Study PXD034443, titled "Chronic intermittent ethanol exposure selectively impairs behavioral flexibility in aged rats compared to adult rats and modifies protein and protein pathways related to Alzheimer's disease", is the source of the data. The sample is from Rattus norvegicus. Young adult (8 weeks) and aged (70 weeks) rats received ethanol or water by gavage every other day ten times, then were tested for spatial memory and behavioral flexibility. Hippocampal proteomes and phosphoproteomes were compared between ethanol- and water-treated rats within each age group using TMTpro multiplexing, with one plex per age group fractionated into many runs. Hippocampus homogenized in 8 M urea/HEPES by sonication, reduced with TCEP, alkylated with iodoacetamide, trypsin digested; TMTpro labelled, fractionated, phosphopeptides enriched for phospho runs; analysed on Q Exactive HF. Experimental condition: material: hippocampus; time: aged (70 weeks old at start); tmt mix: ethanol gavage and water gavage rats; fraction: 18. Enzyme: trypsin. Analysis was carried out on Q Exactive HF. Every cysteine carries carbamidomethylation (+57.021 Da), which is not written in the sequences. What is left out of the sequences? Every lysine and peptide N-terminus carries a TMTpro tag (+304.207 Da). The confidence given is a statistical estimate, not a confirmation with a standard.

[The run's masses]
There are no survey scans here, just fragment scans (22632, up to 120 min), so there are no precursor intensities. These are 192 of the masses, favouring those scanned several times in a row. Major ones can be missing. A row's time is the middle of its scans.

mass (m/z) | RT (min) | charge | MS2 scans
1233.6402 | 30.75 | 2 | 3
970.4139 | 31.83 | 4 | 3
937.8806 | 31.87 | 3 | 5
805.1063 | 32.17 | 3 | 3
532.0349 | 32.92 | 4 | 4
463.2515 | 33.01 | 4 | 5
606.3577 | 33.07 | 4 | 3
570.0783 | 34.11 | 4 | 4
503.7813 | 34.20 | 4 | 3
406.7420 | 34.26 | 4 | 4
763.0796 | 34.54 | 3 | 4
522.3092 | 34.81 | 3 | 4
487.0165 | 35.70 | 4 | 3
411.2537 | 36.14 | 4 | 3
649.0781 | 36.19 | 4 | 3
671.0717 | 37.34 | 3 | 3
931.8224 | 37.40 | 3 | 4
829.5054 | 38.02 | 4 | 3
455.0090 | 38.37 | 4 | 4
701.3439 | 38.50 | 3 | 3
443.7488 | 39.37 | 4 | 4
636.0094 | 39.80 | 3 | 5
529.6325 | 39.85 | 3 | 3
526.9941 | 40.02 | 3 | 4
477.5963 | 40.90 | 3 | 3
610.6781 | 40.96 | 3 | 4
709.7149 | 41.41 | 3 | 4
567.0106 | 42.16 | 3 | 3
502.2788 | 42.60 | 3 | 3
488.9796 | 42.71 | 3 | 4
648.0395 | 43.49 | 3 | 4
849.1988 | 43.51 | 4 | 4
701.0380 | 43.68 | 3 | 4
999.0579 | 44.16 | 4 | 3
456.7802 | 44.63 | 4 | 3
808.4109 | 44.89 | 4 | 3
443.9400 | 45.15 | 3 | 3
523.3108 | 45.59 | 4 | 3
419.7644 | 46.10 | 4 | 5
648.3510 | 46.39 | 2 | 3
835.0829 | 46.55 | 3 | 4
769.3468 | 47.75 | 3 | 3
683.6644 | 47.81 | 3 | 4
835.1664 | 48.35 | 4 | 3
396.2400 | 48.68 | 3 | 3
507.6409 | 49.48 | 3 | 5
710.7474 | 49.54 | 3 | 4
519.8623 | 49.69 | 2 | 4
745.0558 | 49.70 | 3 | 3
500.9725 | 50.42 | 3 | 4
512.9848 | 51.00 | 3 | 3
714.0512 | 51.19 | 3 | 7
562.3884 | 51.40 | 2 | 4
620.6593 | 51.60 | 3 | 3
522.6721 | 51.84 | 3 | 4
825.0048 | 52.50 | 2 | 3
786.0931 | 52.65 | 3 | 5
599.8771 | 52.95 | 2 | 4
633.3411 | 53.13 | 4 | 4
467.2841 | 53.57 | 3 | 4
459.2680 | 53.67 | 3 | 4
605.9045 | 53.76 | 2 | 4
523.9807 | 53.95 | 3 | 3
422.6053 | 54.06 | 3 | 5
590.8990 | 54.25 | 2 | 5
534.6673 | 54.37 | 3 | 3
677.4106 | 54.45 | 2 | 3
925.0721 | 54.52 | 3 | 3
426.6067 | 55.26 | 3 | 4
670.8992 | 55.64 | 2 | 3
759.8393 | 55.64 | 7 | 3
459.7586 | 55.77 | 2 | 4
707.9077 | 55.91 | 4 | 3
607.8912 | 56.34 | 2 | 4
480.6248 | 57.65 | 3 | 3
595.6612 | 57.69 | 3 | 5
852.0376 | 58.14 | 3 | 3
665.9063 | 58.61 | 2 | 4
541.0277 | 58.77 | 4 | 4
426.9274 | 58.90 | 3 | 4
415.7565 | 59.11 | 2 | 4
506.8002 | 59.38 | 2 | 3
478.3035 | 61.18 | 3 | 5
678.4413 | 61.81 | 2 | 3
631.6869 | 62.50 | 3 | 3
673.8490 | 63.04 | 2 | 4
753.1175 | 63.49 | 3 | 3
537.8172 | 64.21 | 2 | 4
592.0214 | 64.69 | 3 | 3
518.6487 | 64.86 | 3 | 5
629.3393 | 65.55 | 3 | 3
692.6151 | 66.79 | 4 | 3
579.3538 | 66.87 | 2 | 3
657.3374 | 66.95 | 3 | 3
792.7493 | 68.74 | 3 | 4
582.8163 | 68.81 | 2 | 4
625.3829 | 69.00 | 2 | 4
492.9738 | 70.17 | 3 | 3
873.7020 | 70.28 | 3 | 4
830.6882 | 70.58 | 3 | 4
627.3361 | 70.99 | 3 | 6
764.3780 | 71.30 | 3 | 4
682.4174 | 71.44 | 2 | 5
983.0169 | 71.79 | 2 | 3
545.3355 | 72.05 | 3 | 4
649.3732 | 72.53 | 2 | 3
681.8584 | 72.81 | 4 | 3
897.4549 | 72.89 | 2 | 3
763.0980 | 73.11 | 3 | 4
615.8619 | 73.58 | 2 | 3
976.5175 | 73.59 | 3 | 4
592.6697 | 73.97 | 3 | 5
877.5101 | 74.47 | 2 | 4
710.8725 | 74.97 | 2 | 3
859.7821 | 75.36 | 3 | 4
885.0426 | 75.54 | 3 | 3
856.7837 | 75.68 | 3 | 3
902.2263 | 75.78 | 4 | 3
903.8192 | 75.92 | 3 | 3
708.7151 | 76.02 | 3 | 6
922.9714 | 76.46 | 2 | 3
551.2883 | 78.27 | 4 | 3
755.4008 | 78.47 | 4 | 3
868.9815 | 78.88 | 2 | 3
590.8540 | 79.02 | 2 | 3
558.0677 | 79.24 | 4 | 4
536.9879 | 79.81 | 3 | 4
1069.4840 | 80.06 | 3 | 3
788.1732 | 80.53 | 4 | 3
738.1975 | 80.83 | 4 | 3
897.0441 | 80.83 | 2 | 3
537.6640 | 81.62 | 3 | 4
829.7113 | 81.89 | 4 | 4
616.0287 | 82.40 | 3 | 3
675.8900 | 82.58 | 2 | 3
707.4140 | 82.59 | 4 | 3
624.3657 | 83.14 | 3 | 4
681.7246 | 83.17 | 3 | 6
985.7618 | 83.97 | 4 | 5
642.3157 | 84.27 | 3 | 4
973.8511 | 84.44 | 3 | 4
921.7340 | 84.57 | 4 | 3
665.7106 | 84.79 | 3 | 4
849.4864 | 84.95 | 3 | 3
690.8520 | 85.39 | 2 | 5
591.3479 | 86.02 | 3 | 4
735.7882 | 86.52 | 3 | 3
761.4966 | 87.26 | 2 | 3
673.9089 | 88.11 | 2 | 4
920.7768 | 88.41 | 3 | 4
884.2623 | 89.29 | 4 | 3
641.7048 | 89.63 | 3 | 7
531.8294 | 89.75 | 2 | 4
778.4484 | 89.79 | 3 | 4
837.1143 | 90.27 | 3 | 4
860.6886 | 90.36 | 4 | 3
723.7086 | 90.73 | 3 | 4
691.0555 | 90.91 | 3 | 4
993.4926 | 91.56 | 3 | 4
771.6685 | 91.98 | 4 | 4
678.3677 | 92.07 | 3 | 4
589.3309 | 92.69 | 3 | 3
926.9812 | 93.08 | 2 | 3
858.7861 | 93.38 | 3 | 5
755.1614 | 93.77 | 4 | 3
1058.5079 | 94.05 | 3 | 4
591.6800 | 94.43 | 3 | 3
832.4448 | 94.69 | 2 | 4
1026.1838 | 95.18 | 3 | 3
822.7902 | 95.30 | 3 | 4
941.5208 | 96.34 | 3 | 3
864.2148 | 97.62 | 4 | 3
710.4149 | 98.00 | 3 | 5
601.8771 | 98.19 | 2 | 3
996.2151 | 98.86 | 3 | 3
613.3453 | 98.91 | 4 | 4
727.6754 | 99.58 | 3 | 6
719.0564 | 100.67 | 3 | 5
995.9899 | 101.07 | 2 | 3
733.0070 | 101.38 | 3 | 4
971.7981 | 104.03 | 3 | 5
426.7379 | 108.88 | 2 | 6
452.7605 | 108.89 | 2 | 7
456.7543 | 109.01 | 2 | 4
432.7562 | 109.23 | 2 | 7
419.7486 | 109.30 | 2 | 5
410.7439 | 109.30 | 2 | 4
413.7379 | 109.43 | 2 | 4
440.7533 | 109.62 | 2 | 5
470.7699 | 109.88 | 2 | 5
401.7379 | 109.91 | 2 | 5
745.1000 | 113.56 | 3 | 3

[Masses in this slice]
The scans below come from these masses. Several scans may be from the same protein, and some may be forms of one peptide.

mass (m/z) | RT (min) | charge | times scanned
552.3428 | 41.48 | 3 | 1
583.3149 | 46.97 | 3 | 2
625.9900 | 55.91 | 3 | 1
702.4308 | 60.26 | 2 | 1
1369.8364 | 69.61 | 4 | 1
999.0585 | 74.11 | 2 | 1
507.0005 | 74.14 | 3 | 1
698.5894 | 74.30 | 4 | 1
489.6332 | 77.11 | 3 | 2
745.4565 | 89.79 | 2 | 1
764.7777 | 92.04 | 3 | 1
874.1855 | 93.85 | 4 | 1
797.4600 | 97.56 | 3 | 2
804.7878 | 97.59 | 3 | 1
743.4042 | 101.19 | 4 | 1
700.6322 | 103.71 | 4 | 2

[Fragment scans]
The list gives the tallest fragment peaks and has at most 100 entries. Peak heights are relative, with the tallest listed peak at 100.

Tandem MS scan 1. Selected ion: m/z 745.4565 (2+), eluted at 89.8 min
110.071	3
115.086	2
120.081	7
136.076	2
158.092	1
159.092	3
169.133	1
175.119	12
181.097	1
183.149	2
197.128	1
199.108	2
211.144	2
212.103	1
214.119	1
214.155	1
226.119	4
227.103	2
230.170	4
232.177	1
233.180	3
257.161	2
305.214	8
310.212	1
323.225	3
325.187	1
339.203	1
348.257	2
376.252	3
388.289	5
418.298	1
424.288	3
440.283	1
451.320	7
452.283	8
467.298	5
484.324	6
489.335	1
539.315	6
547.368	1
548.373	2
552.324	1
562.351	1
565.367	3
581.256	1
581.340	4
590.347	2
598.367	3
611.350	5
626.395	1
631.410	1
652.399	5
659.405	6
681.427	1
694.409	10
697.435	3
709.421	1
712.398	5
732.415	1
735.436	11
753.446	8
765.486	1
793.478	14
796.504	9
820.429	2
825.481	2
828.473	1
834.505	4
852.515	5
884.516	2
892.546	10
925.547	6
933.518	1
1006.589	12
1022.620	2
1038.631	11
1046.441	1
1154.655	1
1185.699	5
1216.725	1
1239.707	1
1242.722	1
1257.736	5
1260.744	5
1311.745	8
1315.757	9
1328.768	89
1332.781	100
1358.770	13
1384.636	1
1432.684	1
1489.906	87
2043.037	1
Best candidate: FLEVVNPLVR [0.99]
Peak assignments: 120.081 [Imm-F] | 158.092 [y1-NH3] | 175.119 [y1] | 257.161 [y2-NH3] | 305.214 [cleaved tag] | 310.212 [internal PLV] | 325.187 [internal NPL] | 424.288 [a1] | 452.283 [b1] | 467.298 [y4-NH3] | 484.324 [y4] | 565.367 [b2] | 581.340 [y5-NH3] | 598.367 [y5] | 694.409 [b3] | 697.435 [y6] | 765.486 [a4] | 793.478 [b4] | 796.504 [y7] | 892.546 [b5] | 925.547 [y8] | 1006.589 [b6] | 1038.631 [y9] | 1216.725 [b8] | 1489.906 [p]

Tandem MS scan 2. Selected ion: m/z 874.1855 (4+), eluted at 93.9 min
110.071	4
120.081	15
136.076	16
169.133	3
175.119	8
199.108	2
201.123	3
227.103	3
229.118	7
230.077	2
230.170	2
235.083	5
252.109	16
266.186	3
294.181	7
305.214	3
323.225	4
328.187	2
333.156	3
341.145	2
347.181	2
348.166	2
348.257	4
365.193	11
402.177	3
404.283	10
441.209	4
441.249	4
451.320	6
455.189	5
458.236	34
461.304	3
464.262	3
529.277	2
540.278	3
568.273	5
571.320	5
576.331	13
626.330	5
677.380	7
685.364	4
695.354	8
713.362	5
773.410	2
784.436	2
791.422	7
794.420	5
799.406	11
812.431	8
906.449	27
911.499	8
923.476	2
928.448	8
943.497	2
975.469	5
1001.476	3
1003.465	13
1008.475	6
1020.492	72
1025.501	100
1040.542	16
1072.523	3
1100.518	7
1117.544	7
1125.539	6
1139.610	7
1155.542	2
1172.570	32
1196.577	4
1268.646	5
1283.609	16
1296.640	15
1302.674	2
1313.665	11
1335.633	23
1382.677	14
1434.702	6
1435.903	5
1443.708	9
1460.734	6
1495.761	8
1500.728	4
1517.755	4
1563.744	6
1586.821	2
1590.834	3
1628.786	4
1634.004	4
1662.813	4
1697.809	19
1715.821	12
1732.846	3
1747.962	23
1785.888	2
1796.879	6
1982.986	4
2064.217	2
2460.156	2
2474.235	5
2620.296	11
Best candidate: VGDTNDNPPVFGQSVVEVYFPENNIPGER [0.99]
Peak assignments: 120.081 [Imm-F] | 136.076 [Imm-Y] | 175.119 [y1] | 199.108 [internal PE-CO] | 201.123 [internal VE-CO] | 227.103 [internal PE] | 229.118 [internal VE] | 230.077 [internal ND] | 294.181 [internal PPV] | 305.214 [cleaved tag] | 328.187 [internal VVE] | 333.156 [internal FGQ] | 341.145 [internal PEN] | 404.283 [b1] | 441.209 [y4-NH3] | 441.249 [internal PPVF] | 455.189 [internal PENN] | 458.236 [y4] | 461.304 [b2] | 529.277 [internal PVFGQ] | 568.273 [internal PENNI] | 571.320 [y5] | 576.331 [b3] | 626.330 [internal PPVFGQ] | 677.380 [b4] | 685.364 [y6] | 773.410 [b5-H2O] | 791.422 [b5] | 799.406 [y7] | 906.449 [b6] | 928.448 [y8] | 1003.465 [b7-NH3] | 1008.475 [y9-NH3] | 1020.492 [b7] | 1025.501 [y9] | 1100.518 [b8-NH3] | 1117.544 [b8] | 1155.542 [y10-NH3] | 1172.570 [y10] | 1196.577 [b9-H2O] | 1296.640 [b10-NH3] | 1313.665 [b10] | 1335.633 [y11] | 1434.702 [y12] | 1443.708 [b11-NH3] | 1460.734 [b11] | 1500.728 [b12-NH3] | 1517.755 [b12] | 1563.744 [y13] | 1628.786 [b13-NH3] | 1662.813 [y14] | 1715.821 [b14-NH3] | 1732.846 [b14] | 2474.235 [y22]

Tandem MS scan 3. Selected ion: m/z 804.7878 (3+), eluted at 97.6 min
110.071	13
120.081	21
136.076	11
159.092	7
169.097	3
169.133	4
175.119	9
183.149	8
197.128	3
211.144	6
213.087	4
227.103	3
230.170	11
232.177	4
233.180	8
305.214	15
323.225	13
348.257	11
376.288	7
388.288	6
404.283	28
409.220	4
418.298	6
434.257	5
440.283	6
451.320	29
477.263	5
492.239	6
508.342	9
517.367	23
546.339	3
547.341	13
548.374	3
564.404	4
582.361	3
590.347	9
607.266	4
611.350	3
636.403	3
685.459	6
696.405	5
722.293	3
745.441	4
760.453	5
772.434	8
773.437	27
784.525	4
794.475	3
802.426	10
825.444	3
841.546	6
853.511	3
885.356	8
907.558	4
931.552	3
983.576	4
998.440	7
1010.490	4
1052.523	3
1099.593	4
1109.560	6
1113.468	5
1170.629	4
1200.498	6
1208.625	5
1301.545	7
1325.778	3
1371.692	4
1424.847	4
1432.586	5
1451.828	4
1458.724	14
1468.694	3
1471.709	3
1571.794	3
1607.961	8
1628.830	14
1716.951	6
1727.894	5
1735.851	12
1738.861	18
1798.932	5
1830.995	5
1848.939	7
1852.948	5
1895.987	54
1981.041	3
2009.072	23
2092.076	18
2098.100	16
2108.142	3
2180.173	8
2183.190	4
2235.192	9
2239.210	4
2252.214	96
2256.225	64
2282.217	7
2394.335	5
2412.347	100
Best candidate: VLPAVGISYVVYENMK, carrying a sodium ion in place of a proton (+21.982 Da) at an undetermined site [0.90]
Peak assignments: 136.076 [Imm-Y] | 305.214 [cleaved tag] | 376.288 [a1] | 404.283 [b1] | 451.320 [y1] | 517.367 [b2] | 582.361 [y2] | 685.459 [b4] | 696.405 [y3] | 784.525 [b5] | 841.546 [b6] | 1010.490 [y5] | 1109.560 [y6] | 1208.625 [y7] | 1371.692 [y8] | 1458.724 [y9] | 1628.830 [y11] | 1716.951 [b13] | 1727.894 [y12] | 1798.932 [y13] | 1830.995 [b14] | 1895.987 [y14] | 2009.072 [y15] | 2412.347 [p]

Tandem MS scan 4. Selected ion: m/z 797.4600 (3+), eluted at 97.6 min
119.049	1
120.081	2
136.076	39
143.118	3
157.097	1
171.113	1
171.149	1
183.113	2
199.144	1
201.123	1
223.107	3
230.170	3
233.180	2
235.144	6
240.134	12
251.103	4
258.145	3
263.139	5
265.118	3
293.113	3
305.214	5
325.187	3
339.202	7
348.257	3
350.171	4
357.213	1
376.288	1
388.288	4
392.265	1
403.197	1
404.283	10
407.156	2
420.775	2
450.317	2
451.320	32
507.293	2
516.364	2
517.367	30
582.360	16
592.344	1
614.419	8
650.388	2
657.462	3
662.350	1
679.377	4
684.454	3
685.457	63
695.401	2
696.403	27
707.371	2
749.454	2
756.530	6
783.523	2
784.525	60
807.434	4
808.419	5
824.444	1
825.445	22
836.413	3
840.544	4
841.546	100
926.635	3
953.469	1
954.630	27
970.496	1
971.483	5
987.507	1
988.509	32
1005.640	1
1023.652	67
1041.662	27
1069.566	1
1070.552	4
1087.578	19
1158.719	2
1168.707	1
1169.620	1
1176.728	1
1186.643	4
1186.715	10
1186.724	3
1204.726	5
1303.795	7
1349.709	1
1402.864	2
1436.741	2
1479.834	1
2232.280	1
Against scan 3, the neutral mass is about 21.98 Da lighter. The peaks in common include scan 3's b1, b2, b4, b5, b6, y1, y2 and y3. Moved by the same mass: scan 3's y5 to 988.509, y6 to 1087.578, y7 to 1186.643, y8 to 1349.709, y9 to 1436.741.
Best candidate: VLPAVGISYVVYENMK [0.99]
Peak assignments: 136.076 [Imm-Y] | 143.118 [internal AV-CO] | 157.097 [internal VG] | 171.113 [internal AV] | 171.149 [internal VV-CO] | 183.113 [internal IS-H2O] | 199.144 [internal VV] | 201.123 [internal IS] | 223.107 [internal SY-CO] | 235.144 [internal YV-CO] | 240.134 [internal GIS-H2O] | 251.103 [internal SY] | 258.145 [internal GIS] | 263.139 [internal YV] | 265.118 [internal YE-CO] | 293.113 [internal YE] | 305.214 [cleaved tag] | 325.187 [internal PAVG] | 350.171 [internal SYV] | 357.213 [internal VGIS] | 376.288 [a1] | 404.283 [b1] | 407.156 [internal YEN] | 451.320 [y1] | 517.367 [b2] | 582.360 [y2] | 614.419 [b3] | 657.462 [a4] | 679.377 [y3-NH3] | 685.457 [b4] | 696.403 [y3] | 756.530 [a5] | 784.525 [b5] | 807.434 [y4-H2O] | 808.419 [y4-NH3] | 825.445 [y4] | 841.546 [b6] | 926.635 [a7] | 954.630 [b7] | 970.496 [y5-H2O] | 971.483 [y5-NH3] | 988.509 [y5] | 1023.652 [b8-H2O] | 1041.662 [b8] | 1069.566 [y6-H2O] | 1070.552 [y6-NH3] | 1087.578 [y6] | 1169.620 [y7-NH3] | 1176.728 [a9] | 1186.643 [y7] | 1186.715 [b9-H2O] | 1204.726 [b9] | 1303.795 [b10] | 1349.709 [y8] | 1402.864 [b11] | 1436.741 [y9]

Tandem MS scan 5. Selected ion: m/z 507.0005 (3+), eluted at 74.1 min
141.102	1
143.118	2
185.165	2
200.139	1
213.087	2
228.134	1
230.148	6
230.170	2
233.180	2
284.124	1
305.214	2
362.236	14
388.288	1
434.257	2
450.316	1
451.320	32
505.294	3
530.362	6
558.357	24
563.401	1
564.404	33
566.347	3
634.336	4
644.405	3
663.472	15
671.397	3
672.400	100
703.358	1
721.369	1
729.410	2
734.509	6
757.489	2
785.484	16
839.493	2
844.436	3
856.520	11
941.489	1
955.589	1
Best candidate: GPVNLAVLK [0.99]
Peak assignments: 200.139 [internal NL-CO] | 228.134 [internal NL] | 305.214 [cleaved tag] | 362.236 [b1] | 451.320 [y1] | 530.362 [a3] | 558.357 [b3] | 564.404 [y2] | 644.405 [a4] | 663.472 [y3] | 672.400 [b4] | 734.509 [y4] | 757.489 [a5] | 785.484 [b5] | 839.493 [b6-NH3] | 856.520 [b6] | 955.589 [b7]

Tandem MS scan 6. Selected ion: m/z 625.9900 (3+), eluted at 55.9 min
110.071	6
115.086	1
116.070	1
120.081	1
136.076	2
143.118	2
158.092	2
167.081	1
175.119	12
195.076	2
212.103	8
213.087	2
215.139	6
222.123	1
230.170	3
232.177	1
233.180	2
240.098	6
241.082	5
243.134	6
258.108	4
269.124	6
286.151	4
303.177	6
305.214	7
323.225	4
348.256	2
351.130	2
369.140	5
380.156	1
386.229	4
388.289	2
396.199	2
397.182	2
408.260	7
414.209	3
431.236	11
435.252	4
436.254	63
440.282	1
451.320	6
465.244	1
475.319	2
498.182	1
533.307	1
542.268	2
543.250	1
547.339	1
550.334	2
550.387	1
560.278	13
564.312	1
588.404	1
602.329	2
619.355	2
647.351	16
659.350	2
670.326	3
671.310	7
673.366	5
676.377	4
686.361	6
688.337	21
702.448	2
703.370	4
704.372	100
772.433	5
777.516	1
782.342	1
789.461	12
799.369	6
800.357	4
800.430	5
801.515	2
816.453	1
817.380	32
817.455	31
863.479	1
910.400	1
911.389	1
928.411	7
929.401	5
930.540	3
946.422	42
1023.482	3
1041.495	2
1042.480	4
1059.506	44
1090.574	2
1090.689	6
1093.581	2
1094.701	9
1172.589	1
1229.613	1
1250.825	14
Best candidate: MPNGILEEQEQQR [0.99]
Peak assignments: 158.092 [y1-NH3] | 175.119 [y1] | 212.103 [internal PN] | 215.139 [internal LE-CO] | 240.098 [internal EQ-H2O] | 243.134 [internal LE] | 258.108 [internal EQ] | 269.124 [internal PNG] | 286.151 [y2-NH3] | 303.177 [y2] | 305.214 [cleaved tag] | 408.260 [a1] | 414.209 [y3-NH3] | 431.236 [y3] | 436.254 [b1] | 533.307 [b2] | 542.268 [y4-H2O] | 543.250 [y4-NH3] | 560.278 [y4] | 619.355 [a3] | 647.351 [b3] | 670.326 [y5-H2O] | 671.310 [y5-NH3] | 676.377 [a4] | 686.361 [b4-H2O] | 688.337 [y5] | 704.372 [b4] | 789.461 [a5] | 799.369 [y6-H2O] | 800.357 [y6-NH3] | 800.430 [b5-NH3] | 817.380 [y6] | 817.455 [b5] | 928.411 [y7-H2O] | 929.401 [y7-NH3] | 930.540 [b6] | 946.422 [y7] | 1041.495 [y8-H2O] | 1042.480 [y8-NH3] | 1059.506 [y8] | 1172.589 [y9] | 1229.613 [y10]

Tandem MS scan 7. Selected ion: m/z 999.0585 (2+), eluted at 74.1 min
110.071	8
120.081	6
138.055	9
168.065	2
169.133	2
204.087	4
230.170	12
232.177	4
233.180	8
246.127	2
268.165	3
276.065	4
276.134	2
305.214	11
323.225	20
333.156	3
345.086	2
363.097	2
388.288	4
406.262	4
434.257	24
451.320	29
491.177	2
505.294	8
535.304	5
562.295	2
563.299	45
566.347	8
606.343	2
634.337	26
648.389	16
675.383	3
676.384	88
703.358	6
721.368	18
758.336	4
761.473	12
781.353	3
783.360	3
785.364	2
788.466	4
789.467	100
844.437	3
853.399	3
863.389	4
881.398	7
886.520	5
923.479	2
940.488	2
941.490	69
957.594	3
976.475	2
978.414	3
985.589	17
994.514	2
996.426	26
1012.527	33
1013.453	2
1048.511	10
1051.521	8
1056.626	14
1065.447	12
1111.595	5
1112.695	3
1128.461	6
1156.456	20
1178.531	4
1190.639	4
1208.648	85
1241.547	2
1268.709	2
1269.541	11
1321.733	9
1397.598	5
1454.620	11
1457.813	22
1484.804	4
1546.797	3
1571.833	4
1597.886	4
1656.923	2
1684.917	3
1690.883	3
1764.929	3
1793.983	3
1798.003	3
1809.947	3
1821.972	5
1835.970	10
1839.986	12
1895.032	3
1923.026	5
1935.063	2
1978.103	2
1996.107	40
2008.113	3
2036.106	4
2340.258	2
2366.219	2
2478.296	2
Best candidate: EEIIPVAPDYDK [0.99]
Peak assignments: 268.165 [internal PVA] | 305.214 [cleaved tag] | 406.262 [a1] | 434.257 [b1] | 451.320 [y1] | 491.177 [internal PDYD] | 535.304 [a2] | 563.299 [b2] | 566.347 [y2] | 648.389 [a3] | 676.384 [b3] | 761.473 [a4] | 789.467 [b4] | 844.437 [y4] | 886.520 [b5] | 923.479 [y5-H2O] | 941.490 [y5] | 957.594 [a6] | 985.589 [b6] | 994.514 [y6-H2O] | 1012.527 [y6] | 1056.626 [b7] | 1111.595 [y7] | 1190.639 [y8-H2O] | 1208.648 [y8] | 1268.709 [b9] | 1321.733 [y9] | 1546.797 [b11]

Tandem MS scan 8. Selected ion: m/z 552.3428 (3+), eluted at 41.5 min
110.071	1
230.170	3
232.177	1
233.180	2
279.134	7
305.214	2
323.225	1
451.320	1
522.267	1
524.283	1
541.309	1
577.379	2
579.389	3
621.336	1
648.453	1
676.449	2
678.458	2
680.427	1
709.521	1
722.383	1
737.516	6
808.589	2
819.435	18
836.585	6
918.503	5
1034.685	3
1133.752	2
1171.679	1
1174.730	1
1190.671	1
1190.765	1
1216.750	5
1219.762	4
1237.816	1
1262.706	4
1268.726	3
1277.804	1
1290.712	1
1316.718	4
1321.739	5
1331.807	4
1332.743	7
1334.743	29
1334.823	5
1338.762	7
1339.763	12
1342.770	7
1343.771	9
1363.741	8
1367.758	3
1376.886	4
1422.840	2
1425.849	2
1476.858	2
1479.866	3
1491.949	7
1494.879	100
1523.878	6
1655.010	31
Best candidate: KVPTVSRPY [0.99]
Peak assignments: 279.134 [y2] | 305.214 [cleaved tag] | 522.267 [y4] | 621.336 [y5] | 680.427 [b7-NH3²⁺] | 709.521 [a1] | 722.383 [y6] | 737.516 [b1] | 808.589 [a2] | 819.435 [y7] | 836.585 [b2] | 918.503 [y8] | 1034.685 [b4] | 1133.752 [b5] | 1376.886 [b7] | 1655.010 [p]

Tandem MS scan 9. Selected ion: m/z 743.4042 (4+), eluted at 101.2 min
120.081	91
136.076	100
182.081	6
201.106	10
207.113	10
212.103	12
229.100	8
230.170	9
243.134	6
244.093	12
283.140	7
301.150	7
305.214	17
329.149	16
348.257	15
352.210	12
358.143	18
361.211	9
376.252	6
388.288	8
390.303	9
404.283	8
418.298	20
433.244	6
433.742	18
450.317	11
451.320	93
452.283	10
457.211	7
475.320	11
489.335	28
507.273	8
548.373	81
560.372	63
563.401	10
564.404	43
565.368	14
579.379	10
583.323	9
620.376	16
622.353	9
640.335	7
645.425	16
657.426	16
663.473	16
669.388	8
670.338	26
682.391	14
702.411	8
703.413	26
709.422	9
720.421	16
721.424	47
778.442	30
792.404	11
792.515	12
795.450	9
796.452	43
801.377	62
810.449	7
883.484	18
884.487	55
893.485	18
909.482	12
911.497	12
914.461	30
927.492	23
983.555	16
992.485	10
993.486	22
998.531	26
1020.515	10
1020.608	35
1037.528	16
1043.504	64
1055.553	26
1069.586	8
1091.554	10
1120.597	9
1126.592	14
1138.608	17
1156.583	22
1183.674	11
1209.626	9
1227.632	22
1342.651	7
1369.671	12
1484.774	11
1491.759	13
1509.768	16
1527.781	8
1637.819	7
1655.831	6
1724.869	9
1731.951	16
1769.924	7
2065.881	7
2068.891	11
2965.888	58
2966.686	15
Best candidate: FISGSMAGATAQTFIYPMEVLK [0.99]
Peak assignments: 120.081 [Imm-F] | 136.076 [Imm-Y] | 283.140 [internal TAQ-H2O] | 301.150 [internal TAQ] | 305.214 [cleaved tag] | 358.143 [internal PME] | 451.320 [y1] | 452.283 [b1] | 457.211 [internal PMEV] | 564.404 [y2] | 565.368 [b2] | 663.473 [y3] | 709.422 [b4] | 778.442 [b5-H2O] | 792.515 [y4] | 796.452 [b5] | 909.482 [b6-H2O] | 927.492 [b6] | 998.531 [b7] | 1020.608 [y6] | 1055.553 [b8] | 1126.592 [b9] | 1183.674 [y7] | 1209.626 [b10-H2O] | 1227.632 [b10] | 1509.768 [b13-H2O] | 1527.781 [b13] | 1769.924 [b15-H2O]

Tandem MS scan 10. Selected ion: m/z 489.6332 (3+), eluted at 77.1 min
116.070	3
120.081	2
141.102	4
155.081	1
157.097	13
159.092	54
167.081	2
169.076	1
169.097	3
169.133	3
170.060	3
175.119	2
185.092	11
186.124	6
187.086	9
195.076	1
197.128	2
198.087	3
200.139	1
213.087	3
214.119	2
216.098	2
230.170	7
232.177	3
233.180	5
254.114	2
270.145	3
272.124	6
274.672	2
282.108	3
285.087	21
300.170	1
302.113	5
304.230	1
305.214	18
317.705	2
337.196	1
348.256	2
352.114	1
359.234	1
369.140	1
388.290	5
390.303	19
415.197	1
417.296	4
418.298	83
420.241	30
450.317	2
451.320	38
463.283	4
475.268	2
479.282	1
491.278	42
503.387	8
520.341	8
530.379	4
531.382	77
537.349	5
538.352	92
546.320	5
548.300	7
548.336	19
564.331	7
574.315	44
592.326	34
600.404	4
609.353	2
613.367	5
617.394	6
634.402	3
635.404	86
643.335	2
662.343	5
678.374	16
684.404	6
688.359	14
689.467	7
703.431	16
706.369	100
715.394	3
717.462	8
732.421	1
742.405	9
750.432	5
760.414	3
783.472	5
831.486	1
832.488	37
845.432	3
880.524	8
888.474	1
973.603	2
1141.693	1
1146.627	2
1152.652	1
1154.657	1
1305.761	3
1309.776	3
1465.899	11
Best candidate: LLWDPSK [0.99]
Peak assignments: 157.097 [internal PS-CO] | 159.092 [Imm-W] | 167.081 [internal PS-H2O] | 185.092 [internal PS] | 213.087 [internal DP] | 300.170 [internal LW] | 302.113 [internal WD] | 305.214 [cleaved tag] | 390.303 [a1] | 415.197 [internal LWD] | 418.298 [b1] | 451.320 [y1] | 503.387 [a2] | 520.341 [y2-H2O] | 531.382 [b2] | 538.352 [y2] | 617.394 [y3-H2O] | 635.404 [y3] | 689.467 [a3] | 717.462 [b3] | 732.421 [y4-H2O] | 750.432 [y4] | 832.488 [b4]

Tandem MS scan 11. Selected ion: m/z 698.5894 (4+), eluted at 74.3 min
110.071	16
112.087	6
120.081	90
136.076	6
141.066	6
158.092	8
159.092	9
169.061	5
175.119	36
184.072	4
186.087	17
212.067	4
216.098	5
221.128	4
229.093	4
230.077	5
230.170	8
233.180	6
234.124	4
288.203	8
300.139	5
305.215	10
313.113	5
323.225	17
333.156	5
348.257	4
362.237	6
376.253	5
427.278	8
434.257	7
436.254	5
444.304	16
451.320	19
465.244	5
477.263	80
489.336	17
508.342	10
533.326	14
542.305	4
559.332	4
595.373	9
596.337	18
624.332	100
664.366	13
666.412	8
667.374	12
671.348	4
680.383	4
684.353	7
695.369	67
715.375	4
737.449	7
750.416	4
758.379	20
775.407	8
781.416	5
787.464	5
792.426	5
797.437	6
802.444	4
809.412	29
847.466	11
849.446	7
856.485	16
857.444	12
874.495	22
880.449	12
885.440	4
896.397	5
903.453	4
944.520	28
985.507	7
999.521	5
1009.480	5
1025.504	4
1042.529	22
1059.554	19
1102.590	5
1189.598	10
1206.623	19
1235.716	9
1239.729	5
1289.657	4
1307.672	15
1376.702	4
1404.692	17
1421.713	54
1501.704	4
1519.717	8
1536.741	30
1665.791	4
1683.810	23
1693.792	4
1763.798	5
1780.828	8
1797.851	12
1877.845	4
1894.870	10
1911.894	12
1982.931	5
Best candidate: GDFANANNFDNTFGQVSEDLRR [0.99]
Peak assignments: 112.087 [Imm-R-NH3] | 120.081 [Imm-F] | 158.092 [y1-NH3] | 175.119 [y1] | 186.087 [internal AN] | 216.098 [internal NT] | 229.093 [internal NN] | 230.077 [internal DN] | 305.215 [cleaved tag] | 333.156 [internal FAN] | 362.237 [b1] | 427.278 [y3-NH3] | 444.304 [y3] | 477.263 [b2] | 542.305 [y4-NH3] | 559.332 [y4] | 596.337 [a3] | 624.332 [b3] | 667.374 [a4] | 671.348 [y5-NH3] | 695.369 [b4] | 758.379 [y6-NH3] | 775.407 [y6] | 781.416 [a5] | 809.412 [b5] | 857.444 [y7-NH3] | 880.449 [b6] | 985.507 [y8-NH3] | 1042.529 [y9-NH3] | 1059.554 [y9] | 1189.598 [y10-NH3] | 1206.623 [y10] | 1289.657 [y11-H2O] | 1307.672 [y11] | 1404.692 [y12-NH3] | 1421.713 [y12] | 1519.717 [y13-NH3] | 1536.741 [y13] | 1665.791 [y14-H2O] | 1683.810 [y14] | 1780.828 [y15-NH3] | 1797.851 [y15] | 1894.870 [y16-NH3] | 1911.894 [y16] | 1982.931 [y17]

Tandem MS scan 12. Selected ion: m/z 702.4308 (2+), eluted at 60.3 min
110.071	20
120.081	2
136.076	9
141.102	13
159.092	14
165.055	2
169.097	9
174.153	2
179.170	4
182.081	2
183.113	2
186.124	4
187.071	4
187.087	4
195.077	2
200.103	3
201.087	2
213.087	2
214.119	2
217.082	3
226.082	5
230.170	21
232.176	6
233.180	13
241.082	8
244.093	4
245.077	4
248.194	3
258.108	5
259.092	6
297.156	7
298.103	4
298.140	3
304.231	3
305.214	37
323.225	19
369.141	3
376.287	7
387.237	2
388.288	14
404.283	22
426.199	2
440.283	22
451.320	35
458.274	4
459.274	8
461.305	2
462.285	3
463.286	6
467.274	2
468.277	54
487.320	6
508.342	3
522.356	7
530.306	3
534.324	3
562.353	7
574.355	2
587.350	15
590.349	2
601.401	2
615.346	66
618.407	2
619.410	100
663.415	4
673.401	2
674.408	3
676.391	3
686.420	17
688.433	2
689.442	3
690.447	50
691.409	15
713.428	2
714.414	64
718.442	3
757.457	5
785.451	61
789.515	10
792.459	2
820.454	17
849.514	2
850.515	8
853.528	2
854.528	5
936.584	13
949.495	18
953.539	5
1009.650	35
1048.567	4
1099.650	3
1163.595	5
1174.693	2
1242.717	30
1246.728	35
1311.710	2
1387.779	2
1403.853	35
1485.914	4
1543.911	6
Best candidate: YFVAPAK [0.99]
Peak assignments: 120.081 [Imm-F] | 136.076 [Imm-Y] | 141.102 [internal AP-CO] | 169.097 [internal AP] | 305.214 [cleaved tag] | 440.283 [a1] | 451.320 [y1] | 468.277 [b1] | 522.356 [y2] | 587.350 [a2] | 601.401 [y3-H2O] | 615.346 [b2] | 619.410 [y3] | 686.420 [a3] | 690.447 [y4] | 714.414 [b3] | 757.457 [a4] | 785.451 [b4] | 789.515 [y5] | 936.584 [y6] | 953.539 [b6] | 1403.853 [p]

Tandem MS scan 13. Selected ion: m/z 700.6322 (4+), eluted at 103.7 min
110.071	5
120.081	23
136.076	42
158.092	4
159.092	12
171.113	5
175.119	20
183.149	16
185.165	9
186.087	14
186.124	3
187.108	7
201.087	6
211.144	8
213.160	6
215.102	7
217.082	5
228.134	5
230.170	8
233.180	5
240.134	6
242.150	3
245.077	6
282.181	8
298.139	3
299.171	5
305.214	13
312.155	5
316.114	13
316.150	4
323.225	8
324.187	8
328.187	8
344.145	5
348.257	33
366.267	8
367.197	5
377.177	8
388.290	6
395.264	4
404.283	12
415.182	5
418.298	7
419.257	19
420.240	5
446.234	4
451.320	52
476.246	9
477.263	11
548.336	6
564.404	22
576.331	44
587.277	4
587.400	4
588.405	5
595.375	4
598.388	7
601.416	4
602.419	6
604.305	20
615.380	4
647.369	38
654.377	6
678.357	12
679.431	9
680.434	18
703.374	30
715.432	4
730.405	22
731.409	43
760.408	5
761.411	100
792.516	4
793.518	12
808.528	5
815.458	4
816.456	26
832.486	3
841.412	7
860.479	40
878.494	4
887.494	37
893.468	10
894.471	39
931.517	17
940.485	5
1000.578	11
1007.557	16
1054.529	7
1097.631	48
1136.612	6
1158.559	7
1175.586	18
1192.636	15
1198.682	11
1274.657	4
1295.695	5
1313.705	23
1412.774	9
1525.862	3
Best candidate: DGVANVAEDVLVDTPIALVQVSDR [0.99]
Peak assignments: 158.092 [y1-NH3] | 171.113 [internal VA] | 175.119 [y1] | 183.149 [internal PI-CO] | 185.165 [internal VL-CO] | 186.087 [internal AN] | 187.108 [internal VS] | 201.087 [internal AE] | 211.144 [internal PI] | 213.160 [internal VL] | 215.102 [internal DV] | 217.082 [internal DT] | 228.134 [internal VQ] | 245.077 [internal ED] | 282.181 [internal PIA] | 298.139 [internal VDT-H2O] | 305.214 [cleaved tag] | 316.114 [internal AED] | 316.150 [internal VDT] | 328.187 [internal DVL] | 344.145 [internal EDV] | 377.177 [y3] | 395.264 [internal PIAL] | 415.182 [internal VAED] | 420.240 [b1] | 476.246 [y4] | 477.263 [b2] | 548.336 [a3] | 576.331 [b3] | 587.277 [y5-NH3] | 604.305 [y5] | 647.369 [b4] | 703.374 [y6] | 761.411 [b5] | 816.456 [y7] | 832.486 [a6] | 860.479 [b6] | 887.494 [y8] | 931.517 [b7] | 1000.578 [y9] | 1097.631 [y10] | 1158.559 [b9-NH3] | 1175.586 [b9] | 1198.682 [y11] | 1274.657 [b10] | 1295.695 [y12-H2O] | 1313.705 [y12] | 1412.774 [y13] | 1525.862 [y14]
Probable co-eluting peptide: NPVDYIQGLLDLK, charge 3, m/z 699.41; its peaks: 451.320 [y1] | 564.404 [y2] | 615.380 [b3] | 679.431 [y3] | 730.405 [b4] | 792.516 [y4] | 893.468 [b5]

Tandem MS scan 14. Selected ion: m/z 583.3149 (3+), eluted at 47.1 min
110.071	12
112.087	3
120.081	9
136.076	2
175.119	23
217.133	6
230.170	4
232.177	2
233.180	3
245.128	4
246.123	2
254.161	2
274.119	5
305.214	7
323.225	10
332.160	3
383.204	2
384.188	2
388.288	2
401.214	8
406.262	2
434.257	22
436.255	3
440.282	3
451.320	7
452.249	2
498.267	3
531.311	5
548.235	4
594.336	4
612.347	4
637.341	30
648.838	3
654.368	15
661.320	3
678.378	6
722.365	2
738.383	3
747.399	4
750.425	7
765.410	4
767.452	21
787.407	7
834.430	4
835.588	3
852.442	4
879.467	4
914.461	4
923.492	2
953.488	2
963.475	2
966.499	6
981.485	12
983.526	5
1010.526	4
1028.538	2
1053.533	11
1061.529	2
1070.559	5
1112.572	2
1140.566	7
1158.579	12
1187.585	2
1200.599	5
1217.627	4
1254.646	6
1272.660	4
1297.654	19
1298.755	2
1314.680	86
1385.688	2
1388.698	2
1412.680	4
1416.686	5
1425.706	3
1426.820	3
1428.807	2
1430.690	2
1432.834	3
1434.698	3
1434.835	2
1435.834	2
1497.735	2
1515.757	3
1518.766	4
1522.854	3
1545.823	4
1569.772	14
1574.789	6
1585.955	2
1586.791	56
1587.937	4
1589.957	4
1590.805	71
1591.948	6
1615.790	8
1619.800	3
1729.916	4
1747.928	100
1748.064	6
Best candidate: EPFSSEIPRPER [0.99]
Peak assignments: 112.087 [Imm-R-NH3] | 120.081 [Imm-F] | 175.119 [y1] | 217.133 [internal PF-CO] | 245.128 [internal PF] | 254.161 [internal PR] | 305.214 [cleaved tag] | 332.160 [internal PFS] | 383.204 [y3-H2O] | 384.188 [y3-NH3] | 401.214 [y3] | 406.262 [a1] | 434.257 [b1] | 531.311 [b2] | 548.235 [internal PFSSE] | 637.341 [y5-NH3] | 648.838 [y11-H2O²⁺] | 654.368 [y5] | 661.320 [internal PFSSEI] | 678.378 [b3] | 747.399 [b4-H2O] | 750.425 [y6-NH3] | 765.410 [b4] | 767.452 [y6] | 787.407 [b11²⁺] | 834.430 [b5-H2O] | 852.442 [b5] | 879.467 [y7-NH3] | 953.488 [a6] | 963.475 [b6-H2O] | 966.499 [y8-NH3] | 981.485 [b6] | 983.526 [y8] | 1053.533 [y9-NH3] | 1070.559 [y9] | 1200.599 [y10-NH3] | 1217.627 [y10] | 1297.654 [y11-NH3] | 1314.680 [y11] | 1747.928 [p]

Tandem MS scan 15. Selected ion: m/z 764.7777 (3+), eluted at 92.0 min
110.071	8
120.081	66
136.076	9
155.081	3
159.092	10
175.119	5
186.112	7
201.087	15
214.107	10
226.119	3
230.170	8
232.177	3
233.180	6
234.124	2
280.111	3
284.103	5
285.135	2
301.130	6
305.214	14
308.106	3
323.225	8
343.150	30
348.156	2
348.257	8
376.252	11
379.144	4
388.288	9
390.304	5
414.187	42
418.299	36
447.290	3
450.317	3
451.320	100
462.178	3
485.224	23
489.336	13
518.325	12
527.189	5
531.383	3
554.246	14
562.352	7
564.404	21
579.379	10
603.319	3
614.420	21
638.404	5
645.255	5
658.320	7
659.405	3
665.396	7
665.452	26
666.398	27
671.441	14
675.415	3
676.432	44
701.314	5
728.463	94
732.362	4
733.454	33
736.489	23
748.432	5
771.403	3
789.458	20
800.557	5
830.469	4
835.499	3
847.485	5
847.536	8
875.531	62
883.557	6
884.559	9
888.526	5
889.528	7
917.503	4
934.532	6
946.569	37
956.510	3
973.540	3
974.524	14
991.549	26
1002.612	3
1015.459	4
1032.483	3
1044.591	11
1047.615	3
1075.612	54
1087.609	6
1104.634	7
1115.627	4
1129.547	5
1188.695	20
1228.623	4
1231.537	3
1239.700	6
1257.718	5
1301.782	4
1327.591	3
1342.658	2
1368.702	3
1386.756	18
Best candidate: LPVGGFAELIGSNGPQK [0.99]
Peak assignments: 120.081 [Imm-F] | 155.081 [internal GP] | 201.087 [internal AE] | 226.119 [internal PQ] | 305.214 [cleaved tag] | 348.156 [internal FAE] | 390.304 [a1] | 418.299 [b1] | 451.320 [y1] | 562.352 [y2-NH3] | 579.379 [y2] | 614.420 [b3] | 659.405 [y3-NH3] | 671.441 [b4] | 676.432 [y3] | 728.463 [b5] | 733.454 [y4] | 830.469 [y5-NH3] | 847.536 [a6] | 875.531 [b6] | 917.503 [y6-NH3] | 934.532 [y6] | 946.569 [b7] | 973.540 [y7-H2O] | 974.524 [y7-NH3] | 991.549 [y7] | 1047.615 [a8] | 1075.612 [b8] | 1087.609 [y8-NH3] | 1104.634 [y8] | 1188.695 [b9] | 1301.782 [b10]

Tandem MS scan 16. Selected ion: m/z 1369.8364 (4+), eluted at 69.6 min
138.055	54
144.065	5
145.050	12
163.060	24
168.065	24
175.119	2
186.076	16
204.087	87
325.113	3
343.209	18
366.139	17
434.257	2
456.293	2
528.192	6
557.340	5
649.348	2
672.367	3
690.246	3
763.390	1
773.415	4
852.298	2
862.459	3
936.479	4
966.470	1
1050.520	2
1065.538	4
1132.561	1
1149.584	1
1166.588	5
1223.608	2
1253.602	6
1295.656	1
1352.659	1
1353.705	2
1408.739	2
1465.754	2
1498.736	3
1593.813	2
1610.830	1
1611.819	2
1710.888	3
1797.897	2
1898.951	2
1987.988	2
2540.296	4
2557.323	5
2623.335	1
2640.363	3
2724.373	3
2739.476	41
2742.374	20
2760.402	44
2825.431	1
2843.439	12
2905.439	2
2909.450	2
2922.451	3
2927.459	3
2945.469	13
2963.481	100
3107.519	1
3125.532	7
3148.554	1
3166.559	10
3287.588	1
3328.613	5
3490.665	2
Best candidate: ESGANVTGFQLVNYTDTIPAR carrying about 2919 Da of N-glycan of unsettled composition [0.90]
Peak assignments: 138.055 [ox HexNAc fragment] | 144.065 [ox HexNAc fragment] | 168.065 [ox HexNAc-2H2O] | 175.119 [y1] | 186.076 [ox HexNAc-H2O] | 204.087 [ox HexNAc] | 343.209 [y3] | 366.139 [ox HexHexNAc] | 434.257 [b1] | 456.293 [y4] | 528.192 [ox Hex2HexNAc] | 557.340 [y5] | 649.348 [b4] | 672.367 [y6] | 763.390 [b5] | 773.415 [y7] | 862.459 [b6] | 936.479 [y8] | 1050.520 [y9] | 1132.561 [y10-NH3] | 1149.584 [y10] | 1295.656 [b10] | 1408.739 [b11] | 2557.323 [Y0] | 2760.402 [Y1] | 2963.481 [Y2] | 3125.532 [Y3] | 3287.588 [Y4]

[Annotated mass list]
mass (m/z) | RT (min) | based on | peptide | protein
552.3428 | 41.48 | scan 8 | KVPTVSRPY | Sec22b
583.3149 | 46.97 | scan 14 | EPFSSEIPRPER | Macf1
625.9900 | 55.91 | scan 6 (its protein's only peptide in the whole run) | MPNGILEEQEQQR | Ptpre (rests on one peptide)
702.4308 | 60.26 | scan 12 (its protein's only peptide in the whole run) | YFVAPAK | Lamc1 (rests on one peptide)
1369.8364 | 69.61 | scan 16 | ESGANVTGFQLVNYTDTIPAR, glycosylated (about 2919 Da of glycan, composition uncertain) | Gria1
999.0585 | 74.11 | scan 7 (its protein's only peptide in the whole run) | EEIIPVAPDYDK | Acadm (rests on one peptide)
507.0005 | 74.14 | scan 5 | GPVNLAVLK | a variant or close relative of Gria1
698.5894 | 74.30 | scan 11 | GDFANANNFDNTFGQVSEDLRR | Fga
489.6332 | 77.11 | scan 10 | LLWDPSK | Blvrb
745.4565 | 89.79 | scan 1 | FLEVVNPLVR | Macf1
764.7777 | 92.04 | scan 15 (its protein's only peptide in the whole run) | LPVGGFAELIGSNGPQK | Wwp2 (rests on one peptide)
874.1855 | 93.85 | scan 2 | VGDTNDNPPVFGQSVVEVYFPENNIPGER | Pcdh7
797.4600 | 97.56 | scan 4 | VLPAVGISYVVYENMK | Slc25a24
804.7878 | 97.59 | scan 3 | VLPAVGISYVVYENMK, carrying a sodium ion in place of a proton (+21.982 Da) at an undetermined site | Slc25a24
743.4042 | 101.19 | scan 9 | FISGSMAGATAQTFIYPMEVLK | Slc25a24
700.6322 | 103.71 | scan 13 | DGVANVAEDVLVDTPIALVQVSDR | Pcdh7

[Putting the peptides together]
- Scans 1 and 14: 2 peptides of Microtubule-actin crosslinking factor 1 (Macf1, M9MMM9). These scans cover residues 3093-3104 and 3230-3239 of its 7491 residues.
- Scans 2 and 13: 2 peptides of Protocadherin 7 (Pcdh7, A0A8I6AB03). These scans cover residues 427-450 and 525-553 of its 1275 residues.
- Scans 3, 4 and 9: 2 peptides of Mitochondrial adenyl nucleotide antiporter SLC25A24 (Slc25a24, B1WC67). These scans cover residues 290-311 and 452-467 of its 475 residues.
- Scans 5 and 16: 2 peptides of Glutamate receptor 1 (Gria1, P19490) or of its close relatives.